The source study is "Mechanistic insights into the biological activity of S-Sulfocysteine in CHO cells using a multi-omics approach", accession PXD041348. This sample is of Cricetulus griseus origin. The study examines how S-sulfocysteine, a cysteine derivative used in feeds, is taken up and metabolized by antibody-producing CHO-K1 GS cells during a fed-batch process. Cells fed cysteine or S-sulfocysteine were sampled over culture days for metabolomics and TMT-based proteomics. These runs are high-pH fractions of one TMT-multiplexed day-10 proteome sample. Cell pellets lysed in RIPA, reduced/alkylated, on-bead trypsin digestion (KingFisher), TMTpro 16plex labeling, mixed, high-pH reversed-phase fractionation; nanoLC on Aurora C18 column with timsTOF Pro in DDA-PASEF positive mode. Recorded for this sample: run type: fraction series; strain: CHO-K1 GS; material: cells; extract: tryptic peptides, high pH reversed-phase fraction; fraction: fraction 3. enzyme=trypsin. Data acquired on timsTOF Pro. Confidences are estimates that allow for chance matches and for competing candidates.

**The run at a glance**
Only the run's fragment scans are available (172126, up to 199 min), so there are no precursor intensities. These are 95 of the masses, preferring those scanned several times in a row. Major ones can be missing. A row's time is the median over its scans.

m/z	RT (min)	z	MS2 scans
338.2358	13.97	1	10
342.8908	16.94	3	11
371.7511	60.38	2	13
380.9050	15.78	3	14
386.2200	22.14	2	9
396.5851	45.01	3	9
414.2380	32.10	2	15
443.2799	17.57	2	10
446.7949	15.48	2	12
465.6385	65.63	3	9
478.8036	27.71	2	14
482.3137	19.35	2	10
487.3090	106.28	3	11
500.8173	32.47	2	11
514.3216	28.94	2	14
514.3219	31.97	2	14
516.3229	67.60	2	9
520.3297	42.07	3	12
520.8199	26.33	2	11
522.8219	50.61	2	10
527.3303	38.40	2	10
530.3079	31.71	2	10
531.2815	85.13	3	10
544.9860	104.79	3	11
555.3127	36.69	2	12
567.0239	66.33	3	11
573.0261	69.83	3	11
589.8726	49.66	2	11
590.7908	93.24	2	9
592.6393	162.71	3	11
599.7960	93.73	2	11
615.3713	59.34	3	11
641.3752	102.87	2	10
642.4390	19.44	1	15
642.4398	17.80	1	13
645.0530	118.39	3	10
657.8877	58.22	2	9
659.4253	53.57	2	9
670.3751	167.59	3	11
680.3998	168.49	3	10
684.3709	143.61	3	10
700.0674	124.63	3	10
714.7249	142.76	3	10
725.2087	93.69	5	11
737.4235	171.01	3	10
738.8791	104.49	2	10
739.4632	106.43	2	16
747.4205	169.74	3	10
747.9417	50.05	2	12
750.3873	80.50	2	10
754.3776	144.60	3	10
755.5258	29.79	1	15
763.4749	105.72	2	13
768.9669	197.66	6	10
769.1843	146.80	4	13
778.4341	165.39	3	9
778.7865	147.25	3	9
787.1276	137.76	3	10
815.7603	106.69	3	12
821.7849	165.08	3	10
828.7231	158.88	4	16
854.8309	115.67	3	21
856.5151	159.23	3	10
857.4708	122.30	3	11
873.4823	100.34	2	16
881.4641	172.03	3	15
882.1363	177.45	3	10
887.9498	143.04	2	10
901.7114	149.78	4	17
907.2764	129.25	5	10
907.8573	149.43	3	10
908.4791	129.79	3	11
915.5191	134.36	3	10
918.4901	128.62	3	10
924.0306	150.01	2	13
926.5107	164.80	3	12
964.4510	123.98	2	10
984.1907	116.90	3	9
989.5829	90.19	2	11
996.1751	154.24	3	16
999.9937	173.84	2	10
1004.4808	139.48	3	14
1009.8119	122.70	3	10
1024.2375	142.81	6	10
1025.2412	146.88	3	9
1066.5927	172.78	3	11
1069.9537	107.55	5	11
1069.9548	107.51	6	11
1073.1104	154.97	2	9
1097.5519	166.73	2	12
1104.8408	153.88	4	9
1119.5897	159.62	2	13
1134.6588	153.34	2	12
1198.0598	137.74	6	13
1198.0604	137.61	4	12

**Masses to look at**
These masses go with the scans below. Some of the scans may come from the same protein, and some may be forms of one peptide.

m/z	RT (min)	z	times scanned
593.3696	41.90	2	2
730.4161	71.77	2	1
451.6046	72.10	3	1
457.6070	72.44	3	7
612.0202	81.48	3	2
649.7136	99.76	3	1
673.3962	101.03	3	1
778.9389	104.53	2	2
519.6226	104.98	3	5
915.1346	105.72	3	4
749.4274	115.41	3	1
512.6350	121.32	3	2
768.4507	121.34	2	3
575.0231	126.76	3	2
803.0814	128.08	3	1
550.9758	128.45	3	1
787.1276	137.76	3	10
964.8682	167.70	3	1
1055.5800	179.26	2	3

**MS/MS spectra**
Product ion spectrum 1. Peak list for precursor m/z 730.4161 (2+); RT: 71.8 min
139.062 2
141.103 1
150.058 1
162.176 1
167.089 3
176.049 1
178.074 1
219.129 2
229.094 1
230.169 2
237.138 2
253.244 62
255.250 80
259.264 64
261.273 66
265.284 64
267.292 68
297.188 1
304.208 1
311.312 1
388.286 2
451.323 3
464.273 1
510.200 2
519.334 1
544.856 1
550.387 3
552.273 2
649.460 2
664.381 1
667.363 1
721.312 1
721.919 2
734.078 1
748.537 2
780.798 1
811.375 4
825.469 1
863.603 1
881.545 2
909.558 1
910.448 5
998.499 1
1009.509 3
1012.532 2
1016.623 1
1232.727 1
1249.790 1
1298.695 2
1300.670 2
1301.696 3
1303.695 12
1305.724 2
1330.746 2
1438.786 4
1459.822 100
Assigned peaks:
451.323: y1 +K[TMTpro]
550.387: y2 +V
649.460: y3 +V
748.537: y4 +V
552.273: b2 +[TMTpro]-C[Carbamidomethyl]S
811.375: b4 +C[Carbamidomethyl]V
910.448: b5 +V
1009.509: b6 +V
1459.822: p
Candidate: [TMTpro]-C[Carbamidomethyl]SC[Carbamidomethyl]VVVK[TMTpro] [60%]

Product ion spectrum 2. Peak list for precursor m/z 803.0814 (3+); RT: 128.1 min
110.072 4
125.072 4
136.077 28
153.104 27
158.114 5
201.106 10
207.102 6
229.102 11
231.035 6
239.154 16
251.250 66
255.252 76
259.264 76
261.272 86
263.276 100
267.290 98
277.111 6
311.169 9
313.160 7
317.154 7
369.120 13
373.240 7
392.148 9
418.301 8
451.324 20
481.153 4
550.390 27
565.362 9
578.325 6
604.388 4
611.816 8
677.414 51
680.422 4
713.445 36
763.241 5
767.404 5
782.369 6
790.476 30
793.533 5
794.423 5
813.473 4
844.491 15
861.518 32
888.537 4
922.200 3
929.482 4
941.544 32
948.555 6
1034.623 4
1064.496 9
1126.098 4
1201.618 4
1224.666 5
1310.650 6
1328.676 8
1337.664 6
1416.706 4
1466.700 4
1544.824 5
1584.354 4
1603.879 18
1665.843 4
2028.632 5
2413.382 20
Assigned peaks:
451.324: y1 +K[TMTpro]
550.390: y2 +V
713.445: y3 +Y
844.491: y4 +M
941.544: y5 +P
418.301: b1 +[TMTpro]-L
578.325: b2 +C[Carbamidomethyl]
790.476: b4 +VL
861.518: b5 +A
948.555: b6 +S
1337.664: b9 +NC[Carbamidomethyl]D
1466.700: b10 +E
136.077: immonium Y
Candidate: [TMTpro]-LC[Carbamidomethyl]VLASNC[Carbamidomethyl]DEPMYVK[TMTpro] [99%]

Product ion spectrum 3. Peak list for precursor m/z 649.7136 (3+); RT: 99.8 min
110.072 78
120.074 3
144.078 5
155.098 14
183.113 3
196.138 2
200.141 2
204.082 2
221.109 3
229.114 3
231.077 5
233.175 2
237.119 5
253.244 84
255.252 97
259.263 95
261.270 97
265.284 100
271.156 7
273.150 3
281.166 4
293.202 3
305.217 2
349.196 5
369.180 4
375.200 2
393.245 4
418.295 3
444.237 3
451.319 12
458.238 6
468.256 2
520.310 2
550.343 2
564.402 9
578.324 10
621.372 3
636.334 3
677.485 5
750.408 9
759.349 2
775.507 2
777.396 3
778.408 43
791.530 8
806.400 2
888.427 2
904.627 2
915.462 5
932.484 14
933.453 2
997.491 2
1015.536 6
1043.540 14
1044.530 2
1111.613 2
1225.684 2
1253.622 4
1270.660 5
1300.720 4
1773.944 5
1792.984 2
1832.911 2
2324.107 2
Assigned peaks:
451.319: y1 +K[TMTpro]
564.402: y2 +I
677.485: y3 +L
791.530: y4 +N
904.627: y5 +I
418.295: b1 +[TMTpro]-L
578.324: b2 +C[Carbamidomethyl]
778.408: b4 +AE
915.462: b5 +H
458.238: b5^2+
1043.540: b6 +Q
1270.660: b8 +IN
1253.622: b8-17
550.343: a2
621.372: a3
750.408: a4
1015.536: a6
110.072: immonium H
Candidate: [TMTpro]-LC[Carbamidomethyl]AEHQINLIK[TMTpro] [99%]

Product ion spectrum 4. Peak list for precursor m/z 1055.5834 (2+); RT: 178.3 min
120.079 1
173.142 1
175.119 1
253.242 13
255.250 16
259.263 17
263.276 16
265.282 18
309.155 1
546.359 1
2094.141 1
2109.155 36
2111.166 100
Assigned peaks: nothing assigned
Candidate: [TMTpro]-DVAPTSDVPSPTTSK[TMTpro] [60%]

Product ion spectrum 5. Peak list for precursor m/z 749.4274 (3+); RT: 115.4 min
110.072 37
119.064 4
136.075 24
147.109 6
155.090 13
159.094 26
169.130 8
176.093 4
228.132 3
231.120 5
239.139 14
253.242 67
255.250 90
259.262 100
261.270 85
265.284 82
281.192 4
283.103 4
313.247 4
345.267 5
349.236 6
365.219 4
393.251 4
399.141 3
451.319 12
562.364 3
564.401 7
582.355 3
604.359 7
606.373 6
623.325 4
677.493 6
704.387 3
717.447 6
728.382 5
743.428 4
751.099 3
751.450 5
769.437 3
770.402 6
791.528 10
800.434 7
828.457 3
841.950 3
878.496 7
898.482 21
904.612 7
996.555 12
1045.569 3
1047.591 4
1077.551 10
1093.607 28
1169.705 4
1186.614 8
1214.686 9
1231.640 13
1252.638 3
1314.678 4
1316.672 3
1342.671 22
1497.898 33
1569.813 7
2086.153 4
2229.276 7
Against scan 3, the neutral mass is about 299.14 Da heavier. Recurring here: scan 3's y1, y2, y3, y4 and y5. Moved by the same mass: that scan's b1 to 717.447 (b4 here), b4 to 1077.551 (b7 here), b6 to 1342.671 (b9 here), b8 to 1569.813 (b11 here).
Assigned peaks:
451.319: y1 +K[TMTpro]
564.401: y2 +I
677.493: y3 +L
791.528: y4 +N
904.612: y5 +I
604.359: b3 +[TMTpro]-VEA
717.447: b4 +L
1077.551: b7 +C[Carbamidomethyl]AE
1342.671: b9 +HQ
728.382: b10^2+ +I
1569.813: b11 +N
841.950: b12^2+ +L
898.482: b13^2+ +I
1314.678: a9
743.428: p-18^3+
110.072: immonium H
Candidate: [TMTpro]-VEALC[Carbamidomethyl]AEHQINLIK[TMTpro] [99%]

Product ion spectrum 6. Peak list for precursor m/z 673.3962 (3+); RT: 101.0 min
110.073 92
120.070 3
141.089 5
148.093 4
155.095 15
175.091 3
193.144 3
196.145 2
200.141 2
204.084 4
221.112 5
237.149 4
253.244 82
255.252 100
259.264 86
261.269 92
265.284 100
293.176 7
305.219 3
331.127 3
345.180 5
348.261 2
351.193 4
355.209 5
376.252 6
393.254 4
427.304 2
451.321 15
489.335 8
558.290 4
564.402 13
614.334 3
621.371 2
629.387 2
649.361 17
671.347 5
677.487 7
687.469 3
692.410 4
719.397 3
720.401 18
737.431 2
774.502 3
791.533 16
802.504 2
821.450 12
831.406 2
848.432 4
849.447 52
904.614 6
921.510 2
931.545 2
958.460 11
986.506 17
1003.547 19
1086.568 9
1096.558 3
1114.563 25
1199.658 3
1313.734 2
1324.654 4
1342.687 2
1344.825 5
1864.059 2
Against scan 3, the neutral mass is about 71.05 Da heavier. Shared peaks include scan 3's y1, y2, y3, y4 and y5. Moved by the same mass: that scan's b1 to 489.335 (b2 here), b2 to 649.361 (b3 here), b4 to 849.447 (b5 here), b5 to 986.506 (b6 here), b6 to 1114.563 (b7 here).
Assigned peaks:
451.321: y1 +K[TMTpro]
564.402: y2 +I
677.487: y3 +L
791.533: y4 +N
904.614: y5 +I
376.252: b1 +[TMTpro]-A
489.335: b2 +L
649.361: b3 +C[Carbamidomethyl]
720.401: b4 +A
849.447: b5 +E
986.506: b6 +H
1114.563: b7 +Q
614.334: b8^2+ +I
671.347: b9^2+ +N
774.502: y4-17
1096.558: b7-18
1324.654: b9-17
348.261: a1
621.371: a3
692.410: a4
821.450: a5
1086.568: a7
110.073: immonium H
Candidate: [TMTpro]-ALC[Carbamidomethyl]AEHQINLIK[TMTpro] [99%]

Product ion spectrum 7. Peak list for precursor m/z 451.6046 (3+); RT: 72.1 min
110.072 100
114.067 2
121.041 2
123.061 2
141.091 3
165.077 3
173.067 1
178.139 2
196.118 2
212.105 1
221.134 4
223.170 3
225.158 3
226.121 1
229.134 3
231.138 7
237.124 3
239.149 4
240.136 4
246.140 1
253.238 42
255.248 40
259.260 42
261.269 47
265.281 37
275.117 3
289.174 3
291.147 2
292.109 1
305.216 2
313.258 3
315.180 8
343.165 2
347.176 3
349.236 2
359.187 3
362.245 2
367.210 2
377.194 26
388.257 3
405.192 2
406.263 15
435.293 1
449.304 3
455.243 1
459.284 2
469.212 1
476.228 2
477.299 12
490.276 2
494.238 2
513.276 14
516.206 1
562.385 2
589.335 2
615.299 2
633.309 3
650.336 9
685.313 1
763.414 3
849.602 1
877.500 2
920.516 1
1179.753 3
Assigned peaks:
513.276: y5
650.336: y6 +H
763.414: y7 +I
406.263: b1 +[TMTpro]-T
477.299: b2 +A
229.134: y2-17
633.309: y6-17
459.284: b2-18
449.304: a2
562.385: a3
110.072: immonium H
305.216: cleaved tag
Candidate: [TMTpro]-TALIHD[Dehydrated]GLAR [90%]

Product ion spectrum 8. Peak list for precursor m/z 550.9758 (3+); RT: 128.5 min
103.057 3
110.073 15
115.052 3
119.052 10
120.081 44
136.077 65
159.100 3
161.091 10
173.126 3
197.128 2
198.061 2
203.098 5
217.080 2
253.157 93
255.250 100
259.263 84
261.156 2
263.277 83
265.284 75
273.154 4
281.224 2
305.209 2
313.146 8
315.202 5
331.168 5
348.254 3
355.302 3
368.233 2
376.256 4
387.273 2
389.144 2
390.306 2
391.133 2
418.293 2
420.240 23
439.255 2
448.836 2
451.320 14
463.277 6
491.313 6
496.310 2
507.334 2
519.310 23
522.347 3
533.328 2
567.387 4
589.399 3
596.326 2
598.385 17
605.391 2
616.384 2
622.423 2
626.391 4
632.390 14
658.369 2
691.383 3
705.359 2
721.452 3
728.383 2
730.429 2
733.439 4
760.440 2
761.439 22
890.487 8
Assigned peaks:
451.320: y1 +K[TMTpro]
598.385: y2 +F
420.240: b1 +[TMTpro]-D
519.310: b2 +V
632.390: b3 +I
761.439: b4 +E
890.487: b5 +E
491.313: a2
733.439: a4
120.081: immonium F
136.077: immonium Y
Candidate: [TMTpro]-DVIEEYFK[TMTpro] [99%]

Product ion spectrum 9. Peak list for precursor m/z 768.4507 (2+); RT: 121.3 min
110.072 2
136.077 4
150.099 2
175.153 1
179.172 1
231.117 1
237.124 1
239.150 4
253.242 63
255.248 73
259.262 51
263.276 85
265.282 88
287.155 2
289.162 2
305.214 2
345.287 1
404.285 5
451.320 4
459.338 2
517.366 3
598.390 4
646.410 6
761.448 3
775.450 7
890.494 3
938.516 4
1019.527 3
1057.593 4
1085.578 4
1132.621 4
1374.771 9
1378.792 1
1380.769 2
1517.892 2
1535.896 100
Compared with scan 8, this peptide measures about 115.02 Da lighter. Shared peaks include that scan's y1 and y2. Moved by the same mass: that scan's b2 to 404.285 (b1 here), b3 to 517.366 (b2 here), b4 to 646.410 (b3 here), b5 to 775.450 (b4 here).
Assigned peaks:
451.320: y1 +K[TMTpro]
598.390: y2 +F
761.448: y3 +Y
890.494: y4 +E
1019.527: y5 +E
1132.621: y6 +I
404.285: b1 +[TMTpro]-V
517.366: b2 +I
646.410: b3 +E
775.450: b4 +E
938.516: b5 +Y
1085.578: b6 +F
1057.593: a6
1535.896: p
136.077: immonium Y
305.214: cleaved tag
Candidate: [TMTpro]-VIEEYFK[TMTpro] [90%]

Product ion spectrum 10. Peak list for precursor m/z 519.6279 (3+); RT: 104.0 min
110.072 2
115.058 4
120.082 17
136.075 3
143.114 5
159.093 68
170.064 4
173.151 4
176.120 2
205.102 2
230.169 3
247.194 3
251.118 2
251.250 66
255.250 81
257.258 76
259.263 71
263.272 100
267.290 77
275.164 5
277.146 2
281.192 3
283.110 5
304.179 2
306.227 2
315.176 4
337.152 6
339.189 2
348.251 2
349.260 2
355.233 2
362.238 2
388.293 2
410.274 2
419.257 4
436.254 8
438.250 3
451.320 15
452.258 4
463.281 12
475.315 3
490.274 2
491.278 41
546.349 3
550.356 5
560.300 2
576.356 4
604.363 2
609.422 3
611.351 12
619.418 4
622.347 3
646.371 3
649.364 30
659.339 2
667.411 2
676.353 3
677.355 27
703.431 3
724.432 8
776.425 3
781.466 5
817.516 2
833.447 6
Assigned peaks:
451.320: y1 +K[TMTpro]
611.351: y2 +C[Carbamidomethyl]
724.432: y3 +L
362.238: b1 +[TMTpro]-G
491.278: b2 +E
677.355: b3 +W
776.425: b4 +V
833.447: b5 +G
463.281: a2
649.364: a3
159.093: immonium W
Candidate: [TMTpro]-GEWVGLC[Carbamidomethyl]K[TMTpro] [99%]

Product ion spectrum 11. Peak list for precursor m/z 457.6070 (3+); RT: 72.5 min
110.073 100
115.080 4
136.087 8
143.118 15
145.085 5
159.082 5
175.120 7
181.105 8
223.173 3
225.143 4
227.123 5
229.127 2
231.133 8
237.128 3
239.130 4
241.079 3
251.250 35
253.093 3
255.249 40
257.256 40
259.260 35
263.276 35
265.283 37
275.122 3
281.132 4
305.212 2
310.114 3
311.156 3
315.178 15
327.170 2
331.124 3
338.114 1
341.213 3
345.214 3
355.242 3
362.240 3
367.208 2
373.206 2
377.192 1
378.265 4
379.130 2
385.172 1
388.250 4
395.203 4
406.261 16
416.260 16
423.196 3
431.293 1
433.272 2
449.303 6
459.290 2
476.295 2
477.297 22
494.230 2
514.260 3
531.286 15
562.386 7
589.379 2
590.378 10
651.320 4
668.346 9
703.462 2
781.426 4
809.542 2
Compared with scan 7, the neutral mass is about 18.01 Da heavier. The peaks in common include that scan's b1 and b2. Moved by the same mass: that scan's y5 to 531.286, y6 to 668.346, y7 to 781.426.
Assigned peaks:
175.120: y1 +R
416.260: y4 +GLA
531.286: y5 +D
668.346: y6 +H
781.426: y7 +I
406.261: b1 +[TMTpro]-T
477.297: b2 +A
590.378: b3 +L
703.462: b4 +I
229.127: y2-17
514.260: y5-17
651.320: y6-17
459.290: b2-18
378.265: a1
449.303: a2
562.386: a3
310.114: internal HDG
423.196: internal IHDG
110.073: immonium H
305.212: cleaved tag
Candidate: [TMTpro]-TALIHDGLAR [99%]

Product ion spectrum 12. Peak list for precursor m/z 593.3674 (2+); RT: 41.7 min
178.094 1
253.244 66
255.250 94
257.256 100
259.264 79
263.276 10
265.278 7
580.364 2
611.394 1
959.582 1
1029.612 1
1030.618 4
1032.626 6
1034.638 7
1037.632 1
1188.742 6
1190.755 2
Assigned peaks: nothing assigned
Candidate: unidentified

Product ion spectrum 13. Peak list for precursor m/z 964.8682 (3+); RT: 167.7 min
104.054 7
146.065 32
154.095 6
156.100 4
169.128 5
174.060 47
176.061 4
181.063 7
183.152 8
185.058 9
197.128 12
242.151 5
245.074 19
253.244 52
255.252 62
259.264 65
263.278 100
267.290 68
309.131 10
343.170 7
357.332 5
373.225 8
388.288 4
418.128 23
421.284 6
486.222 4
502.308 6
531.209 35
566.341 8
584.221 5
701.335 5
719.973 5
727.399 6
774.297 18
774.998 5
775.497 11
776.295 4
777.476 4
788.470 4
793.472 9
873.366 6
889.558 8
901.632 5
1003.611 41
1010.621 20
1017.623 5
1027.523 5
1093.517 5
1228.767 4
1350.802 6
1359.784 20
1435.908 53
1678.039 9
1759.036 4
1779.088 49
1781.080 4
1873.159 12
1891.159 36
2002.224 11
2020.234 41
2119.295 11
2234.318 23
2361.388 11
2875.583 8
Assigned peaks:
566.341: y2 +DK[TMTpro]
793.472: y4 +LN
1003.611: y6 +PL
502.308: y6^2+
1435.908: y7 +K[TMTpro]
774.998: y8^2+ +I
1678.039: y9 +E
1779.088: y10 +T
2020.234: y12 +QL
1010.621: y12^2+
2119.295: y13 +V
2234.318: y14 +D
174.060: b1 +[Acetyl]-M
418.128: b3 +DE
531.209: b4 +L
774.297: b6 +QD
873.366: b7 +V
2002.224: y12-18
146.065: a1
242.151: internal LQ
486.222: internal DELQ
104.054: immonium M
Candidate: [Acetyl]-MDELQDVQLTEIK[TMTpro]PLLNDK[TMTpro] [99%]

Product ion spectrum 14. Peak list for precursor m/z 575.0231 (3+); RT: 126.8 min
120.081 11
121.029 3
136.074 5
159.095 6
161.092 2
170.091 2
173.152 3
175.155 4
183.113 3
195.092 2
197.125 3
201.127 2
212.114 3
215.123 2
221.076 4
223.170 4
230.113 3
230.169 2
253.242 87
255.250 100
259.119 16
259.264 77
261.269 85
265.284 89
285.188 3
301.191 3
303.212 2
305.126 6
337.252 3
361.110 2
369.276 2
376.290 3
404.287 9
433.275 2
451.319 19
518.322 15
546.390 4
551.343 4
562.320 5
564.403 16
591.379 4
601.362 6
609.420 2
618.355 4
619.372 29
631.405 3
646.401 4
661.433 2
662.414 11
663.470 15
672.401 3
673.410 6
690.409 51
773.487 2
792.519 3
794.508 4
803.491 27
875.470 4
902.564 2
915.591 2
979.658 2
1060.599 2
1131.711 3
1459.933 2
Assigned peaks:
451.319: y1 +K[TMTpro]
564.403: y2 +L
663.470: y3 +V
792.519: y4 +E
404.287: b1 +[TMTpro]-V
518.322: b2 +N
619.372: b3 +T
690.409: b4 +A
803.491: b5 +L
1060.599: b7 +QE
546.390: y2-18
902.564: y5-18
601.362: b3-18
672.401: b4-18
376.290: a1
591.379: a3
662.414: a4
Candidate: [TMTpro]-VNTALQEVLK[TMTpro] [99%]

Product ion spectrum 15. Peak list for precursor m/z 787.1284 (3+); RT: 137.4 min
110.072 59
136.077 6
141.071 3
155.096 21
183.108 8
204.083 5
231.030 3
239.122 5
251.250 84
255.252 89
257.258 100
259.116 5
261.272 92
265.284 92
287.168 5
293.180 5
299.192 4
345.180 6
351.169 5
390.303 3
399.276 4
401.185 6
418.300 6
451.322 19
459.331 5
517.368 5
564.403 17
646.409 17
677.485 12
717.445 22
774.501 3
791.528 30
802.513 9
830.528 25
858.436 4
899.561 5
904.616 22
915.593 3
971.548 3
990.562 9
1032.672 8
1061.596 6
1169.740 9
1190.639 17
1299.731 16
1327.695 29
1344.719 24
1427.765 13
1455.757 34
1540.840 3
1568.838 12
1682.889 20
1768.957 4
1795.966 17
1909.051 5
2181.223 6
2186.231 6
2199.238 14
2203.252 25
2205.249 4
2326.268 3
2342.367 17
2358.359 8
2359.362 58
Against scan 5, the neutral mass is about 113.10 Da heavier. The peaks in common include that scan's y1, y2, y3, y4 and y5. Shifted by that mass: that scan's b3 to 717.445 (b4 here), b7 to 1190.639 (b8 here), b9 to 1455.757 (b10 here), b11 to 1682.889 (b12 here).
Assigned peaks:
451.322: y1 +K[TMTpro]
564.403: y2 +I
677.485: y3 +L
791.528: y4 +N
904.616: y5 +I
1032.672: y6 +Q
1169.740: y7 +H
971.548: y14^2+
418.300: b1 +[TMTpro]-L
517.368: b2 +V
646.409: b3 +E
717.445: b4 +A
830.528: b5 +L
990.562: b6 +C[Carbamidomethyl]
1061.596: b7 +A
1190.639: b8 +E
1327.695: b9 +H
1455.757: b10 +Q
1568.838: b11 +I
1682.889: b12 +N
1795.966: b13 +L
1909.051: b14 +I
774.501: y4-17
390.303: a1
1427.765: a10
1540.840: a11
2359.362: p
110.072: immonium H
Candidate: [TMTpro]-LVEALC[Carbamidomethyl]AEHQINLIK[TMTpro] [99%]

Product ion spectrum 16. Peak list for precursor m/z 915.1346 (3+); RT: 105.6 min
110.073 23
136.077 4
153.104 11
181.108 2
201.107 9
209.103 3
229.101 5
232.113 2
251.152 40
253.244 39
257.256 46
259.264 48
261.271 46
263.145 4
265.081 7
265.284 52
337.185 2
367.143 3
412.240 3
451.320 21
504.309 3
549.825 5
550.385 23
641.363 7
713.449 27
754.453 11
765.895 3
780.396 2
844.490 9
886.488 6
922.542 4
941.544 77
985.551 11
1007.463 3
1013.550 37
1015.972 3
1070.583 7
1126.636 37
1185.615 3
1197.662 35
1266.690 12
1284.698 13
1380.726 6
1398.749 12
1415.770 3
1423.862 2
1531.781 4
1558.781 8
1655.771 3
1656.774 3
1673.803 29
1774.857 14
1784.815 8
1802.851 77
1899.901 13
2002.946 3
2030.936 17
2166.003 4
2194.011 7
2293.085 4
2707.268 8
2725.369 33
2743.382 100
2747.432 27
Against scan 2, the neutral mass is about 336.16 Da heavier. Recurring here: scan 2's y1, y2, y3, y4 and y5. Shifted by that mass: that scan's b1 to 754.453 (b4 here), b4 to 1126.636 (b7 here), b5 to 1197.662 (b8 here), b6 to 1284.698 (b9 here), b9 to 1673.803 (b12 here).
Assigned peaks:
451.320: y1 +K[TMTpro]
550.385: y2 +V
713.449: y3 +Y
844.490: y4 +M
941.544: y5 +P
1070.583: y6 +E
1185.615: y7 +D
504.309: b2 +[TMTpro]-QA
641.363: b3 +H
754.453: b4 +L
1013.550: b6 +C[Carbamidomethyl]V
1126.636: b7 +L
1197.662: b8 +A
1284.698: b9 +S
1398.749: b10 +N
1558.781: b11 +C[Carbamidomethyl]
1673.803: b12 +D
1802.851: b13 +E
1899.901: b14 +P
2030.936: b15 +M
1015.972: b15^2+
2194.011: b16 +Y
2293.085: b17 +V
1266.690: b9-18
1380.726: b10-18
1655.771: b12-18
1656.774: b12-17
1784.815: b13-18
1007.463: b15-17^2+
985.551: a6
1774.857: a13
2002.946: a15
2166.003: a16
2743.382: p
181.108: internal AH-28
201.107: internal PM-28
209.103: internal AH
229.101: internal PM
251.152: internal HL
110.073: immonium H
136.077: immonium Y
Candidate: [TMTpro]-QAHLC[Carbamidomethyl]VLASNC[Carbamidomethyl]DEPMYVK[TMTpro] [99%]

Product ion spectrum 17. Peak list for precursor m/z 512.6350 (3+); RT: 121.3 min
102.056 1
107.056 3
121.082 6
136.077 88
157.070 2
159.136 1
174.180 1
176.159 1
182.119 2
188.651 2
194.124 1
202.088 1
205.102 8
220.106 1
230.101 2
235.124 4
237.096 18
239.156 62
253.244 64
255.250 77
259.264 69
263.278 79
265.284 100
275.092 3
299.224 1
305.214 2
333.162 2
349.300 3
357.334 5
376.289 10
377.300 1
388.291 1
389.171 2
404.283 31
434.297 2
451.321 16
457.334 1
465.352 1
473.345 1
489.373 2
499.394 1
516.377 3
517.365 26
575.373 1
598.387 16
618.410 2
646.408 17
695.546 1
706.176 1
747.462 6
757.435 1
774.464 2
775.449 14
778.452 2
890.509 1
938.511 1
The same neutral mass as scan 9, in a different charge state and at about the same time. The peaks in common include scan 9's b1, b2, b3, b4, b5, y1 and y2.
Assigned peaks:
451.321: y1 +K[TMTpro]
598.387: y2 +F
404.283: b1 +[TMTpro]-V
517.365: b2 +I
646.408: b3 +E
775.449: b4 +E
938.511: b5 +Y
434.297: y1-17
757.435: b4-18
376.289: a1
489.373: a2
618.410: a3
102.056: immonium E
136.077: immonium Y
305.214: cleaved tag
Candidate: [TMTpro]-VIEEYFK[TMTpro] [99%]

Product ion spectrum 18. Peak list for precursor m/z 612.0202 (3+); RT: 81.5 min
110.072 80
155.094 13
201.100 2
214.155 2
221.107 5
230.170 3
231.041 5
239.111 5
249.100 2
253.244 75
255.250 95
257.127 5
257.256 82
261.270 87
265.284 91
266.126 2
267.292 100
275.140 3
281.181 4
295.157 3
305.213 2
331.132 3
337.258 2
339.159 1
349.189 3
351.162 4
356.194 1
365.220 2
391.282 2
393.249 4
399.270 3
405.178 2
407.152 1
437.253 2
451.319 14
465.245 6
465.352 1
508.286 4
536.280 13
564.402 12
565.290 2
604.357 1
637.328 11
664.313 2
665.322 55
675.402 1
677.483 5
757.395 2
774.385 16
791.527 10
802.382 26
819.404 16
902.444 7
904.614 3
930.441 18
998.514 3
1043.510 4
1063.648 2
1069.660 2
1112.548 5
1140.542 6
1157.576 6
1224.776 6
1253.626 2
Against scan 3, the neutral mass is about 113.08 Da lighter. Recurring here: that scan's y1, y2, y3, y4 and y5. Shifted by that mass: that scan's b2 to 465.245 (b1 here), b4 to 665.322 (b3 here), b5 to 802.382 (b4 here), b6 to 930.441 (b5 here), b8 to 1157.576 (b7 here).
Assigned peaks:
451.319: y1 +K[TMTpro]
564.402: y2 +I
677.483: y3 +L
791.527: y4 +N
904.614: y5 +I
465.245: b1 +[TMTpro]-C[Carbamidomethyl]
536.280: b2 +A
665.322: b3 +E
802.382: b4 +H
930.441: b5 +Q
1157.576: b7 +IN
1140.542: b7-17
1253.626: b8-17
437.253: a1
508.286: a2
637.328: a3
774.385: a4
902.444: a5
356.194: internal QIN
110.072: immonium H
305.213: cleaved tag
Candidate: [TMTpro]-C[Carbamidomethyl]AEHQINLIK[TMTpro] [99%]

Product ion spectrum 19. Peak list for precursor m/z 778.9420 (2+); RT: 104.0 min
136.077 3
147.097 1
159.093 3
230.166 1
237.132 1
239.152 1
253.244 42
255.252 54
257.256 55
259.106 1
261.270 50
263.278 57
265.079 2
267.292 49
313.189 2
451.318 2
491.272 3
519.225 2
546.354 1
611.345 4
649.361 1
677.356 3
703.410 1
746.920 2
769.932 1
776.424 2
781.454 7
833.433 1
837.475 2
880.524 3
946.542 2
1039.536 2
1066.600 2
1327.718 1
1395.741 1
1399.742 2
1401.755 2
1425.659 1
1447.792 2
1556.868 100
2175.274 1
The same neutral mass as scan 10, at another charge and at about the same time. The peaks in common include that scan's b2, b3, b4, y1 and y2.
Assigned peaks:
451.318: y1 +K[TMTpro]
611.345: y2 +C[Carbamidomethyl]
781.454: y4 +GL
880.524: y5 +V
1066.600: y6 +W
491.272: b2 +[TMTpro]-GE
677.356: b3 +W
776.424: b4 +V
649.361: a3
769.932: p-18^2+
1556.868: p
159.093: immonium W
Candidate: [TMTpro]-GEWVGLC[Carbamidomethyl]K[TMTpro] [90%]

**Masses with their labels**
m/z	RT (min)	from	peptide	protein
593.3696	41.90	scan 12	unassigned	-
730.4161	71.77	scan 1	[TMTpro]-C[Carbamidomethyl]SC[Carbamidomethyl]VVVK[TMTpro] (uncertain)	Rps12, if the peptide is right
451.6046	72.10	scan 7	[TMTpro]-TALIHD[Dehydrated]GLAR	Rps12
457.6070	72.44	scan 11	[TMTpro]-TALIHDGLAR	Rps12
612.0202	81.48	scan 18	[TMTpro]-C[Carbamidomethyl]AEHQINLIK[TMTpro]	Rps12
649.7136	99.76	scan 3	[TMTpro]-LC[Carbamidomethyl]AEHQINLIK[TMTpro]	Rps12
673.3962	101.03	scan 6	[TMTpro]-ALC[Carbamidomethyl]AEHQINLIK[TMTpro]	Rps12
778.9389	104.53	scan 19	[TMTpro]-GEWVGLC[Carbamidomethyl]K[TMTpro]	Rps12
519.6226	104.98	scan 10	[TMTpro]-GEWVGLC[Carbamidomethyl]K[TMTpro]	Rps12
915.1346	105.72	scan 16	[TMTpro]-QAHLC[Carbamidomethyl]VLASNC[Carbamidomethyl]DEPMYVK[TMTpro]	Rps12
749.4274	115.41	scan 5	[TMTpro]-VEALC[Carbamidomethyl]AEHQINLIK[TMTpro]	Rps12
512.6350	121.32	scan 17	[TMTpro]-VIEEYFK[TMTpro]	Rps12
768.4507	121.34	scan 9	[TMTpro]-VIEEYFK[TMTpro]	Rps12
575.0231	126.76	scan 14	[TMTpro]-VNTALQEVLK[TMTpro]	Rps12
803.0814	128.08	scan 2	[TMTpro]-LC[Carbamidomethyl]VLASNC[Carbamidomethyl]DEPMYVK[TMTpro]	Rps12
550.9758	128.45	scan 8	[TMTpro]-DVIEEYFK[TMTpro]	Rps12
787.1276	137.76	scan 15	[TMTpro]-LVEALC[Carbamidomethyl]AEHQINLIK[TMTpro]	Rps12
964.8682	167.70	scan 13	[Acetyl]-MDELQDVQLTEIK[TMTpro]PLLNDK[TMTpro]	Protein NDRG3 (A0A9J7G7Z1)
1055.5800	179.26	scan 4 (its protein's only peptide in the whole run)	[TMTpro]-DVAPTSDVPSPTTSK[TMTpro] (uncertain)	Prg4, if the peptide is right (rests on one peptide)

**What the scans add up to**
- Scans 2, 3, 5, 6, 7, 8, 9, 10, 11, 14, 15, 16, 17, 18 and 19: 12 peptides of 40S ribosomal protein S12 (Rps12, A0A061IHI0). These scans cover residues 14-33, 46-78, 86-93 and 122-129 of its 132 residues. Scan 1 may belong here too.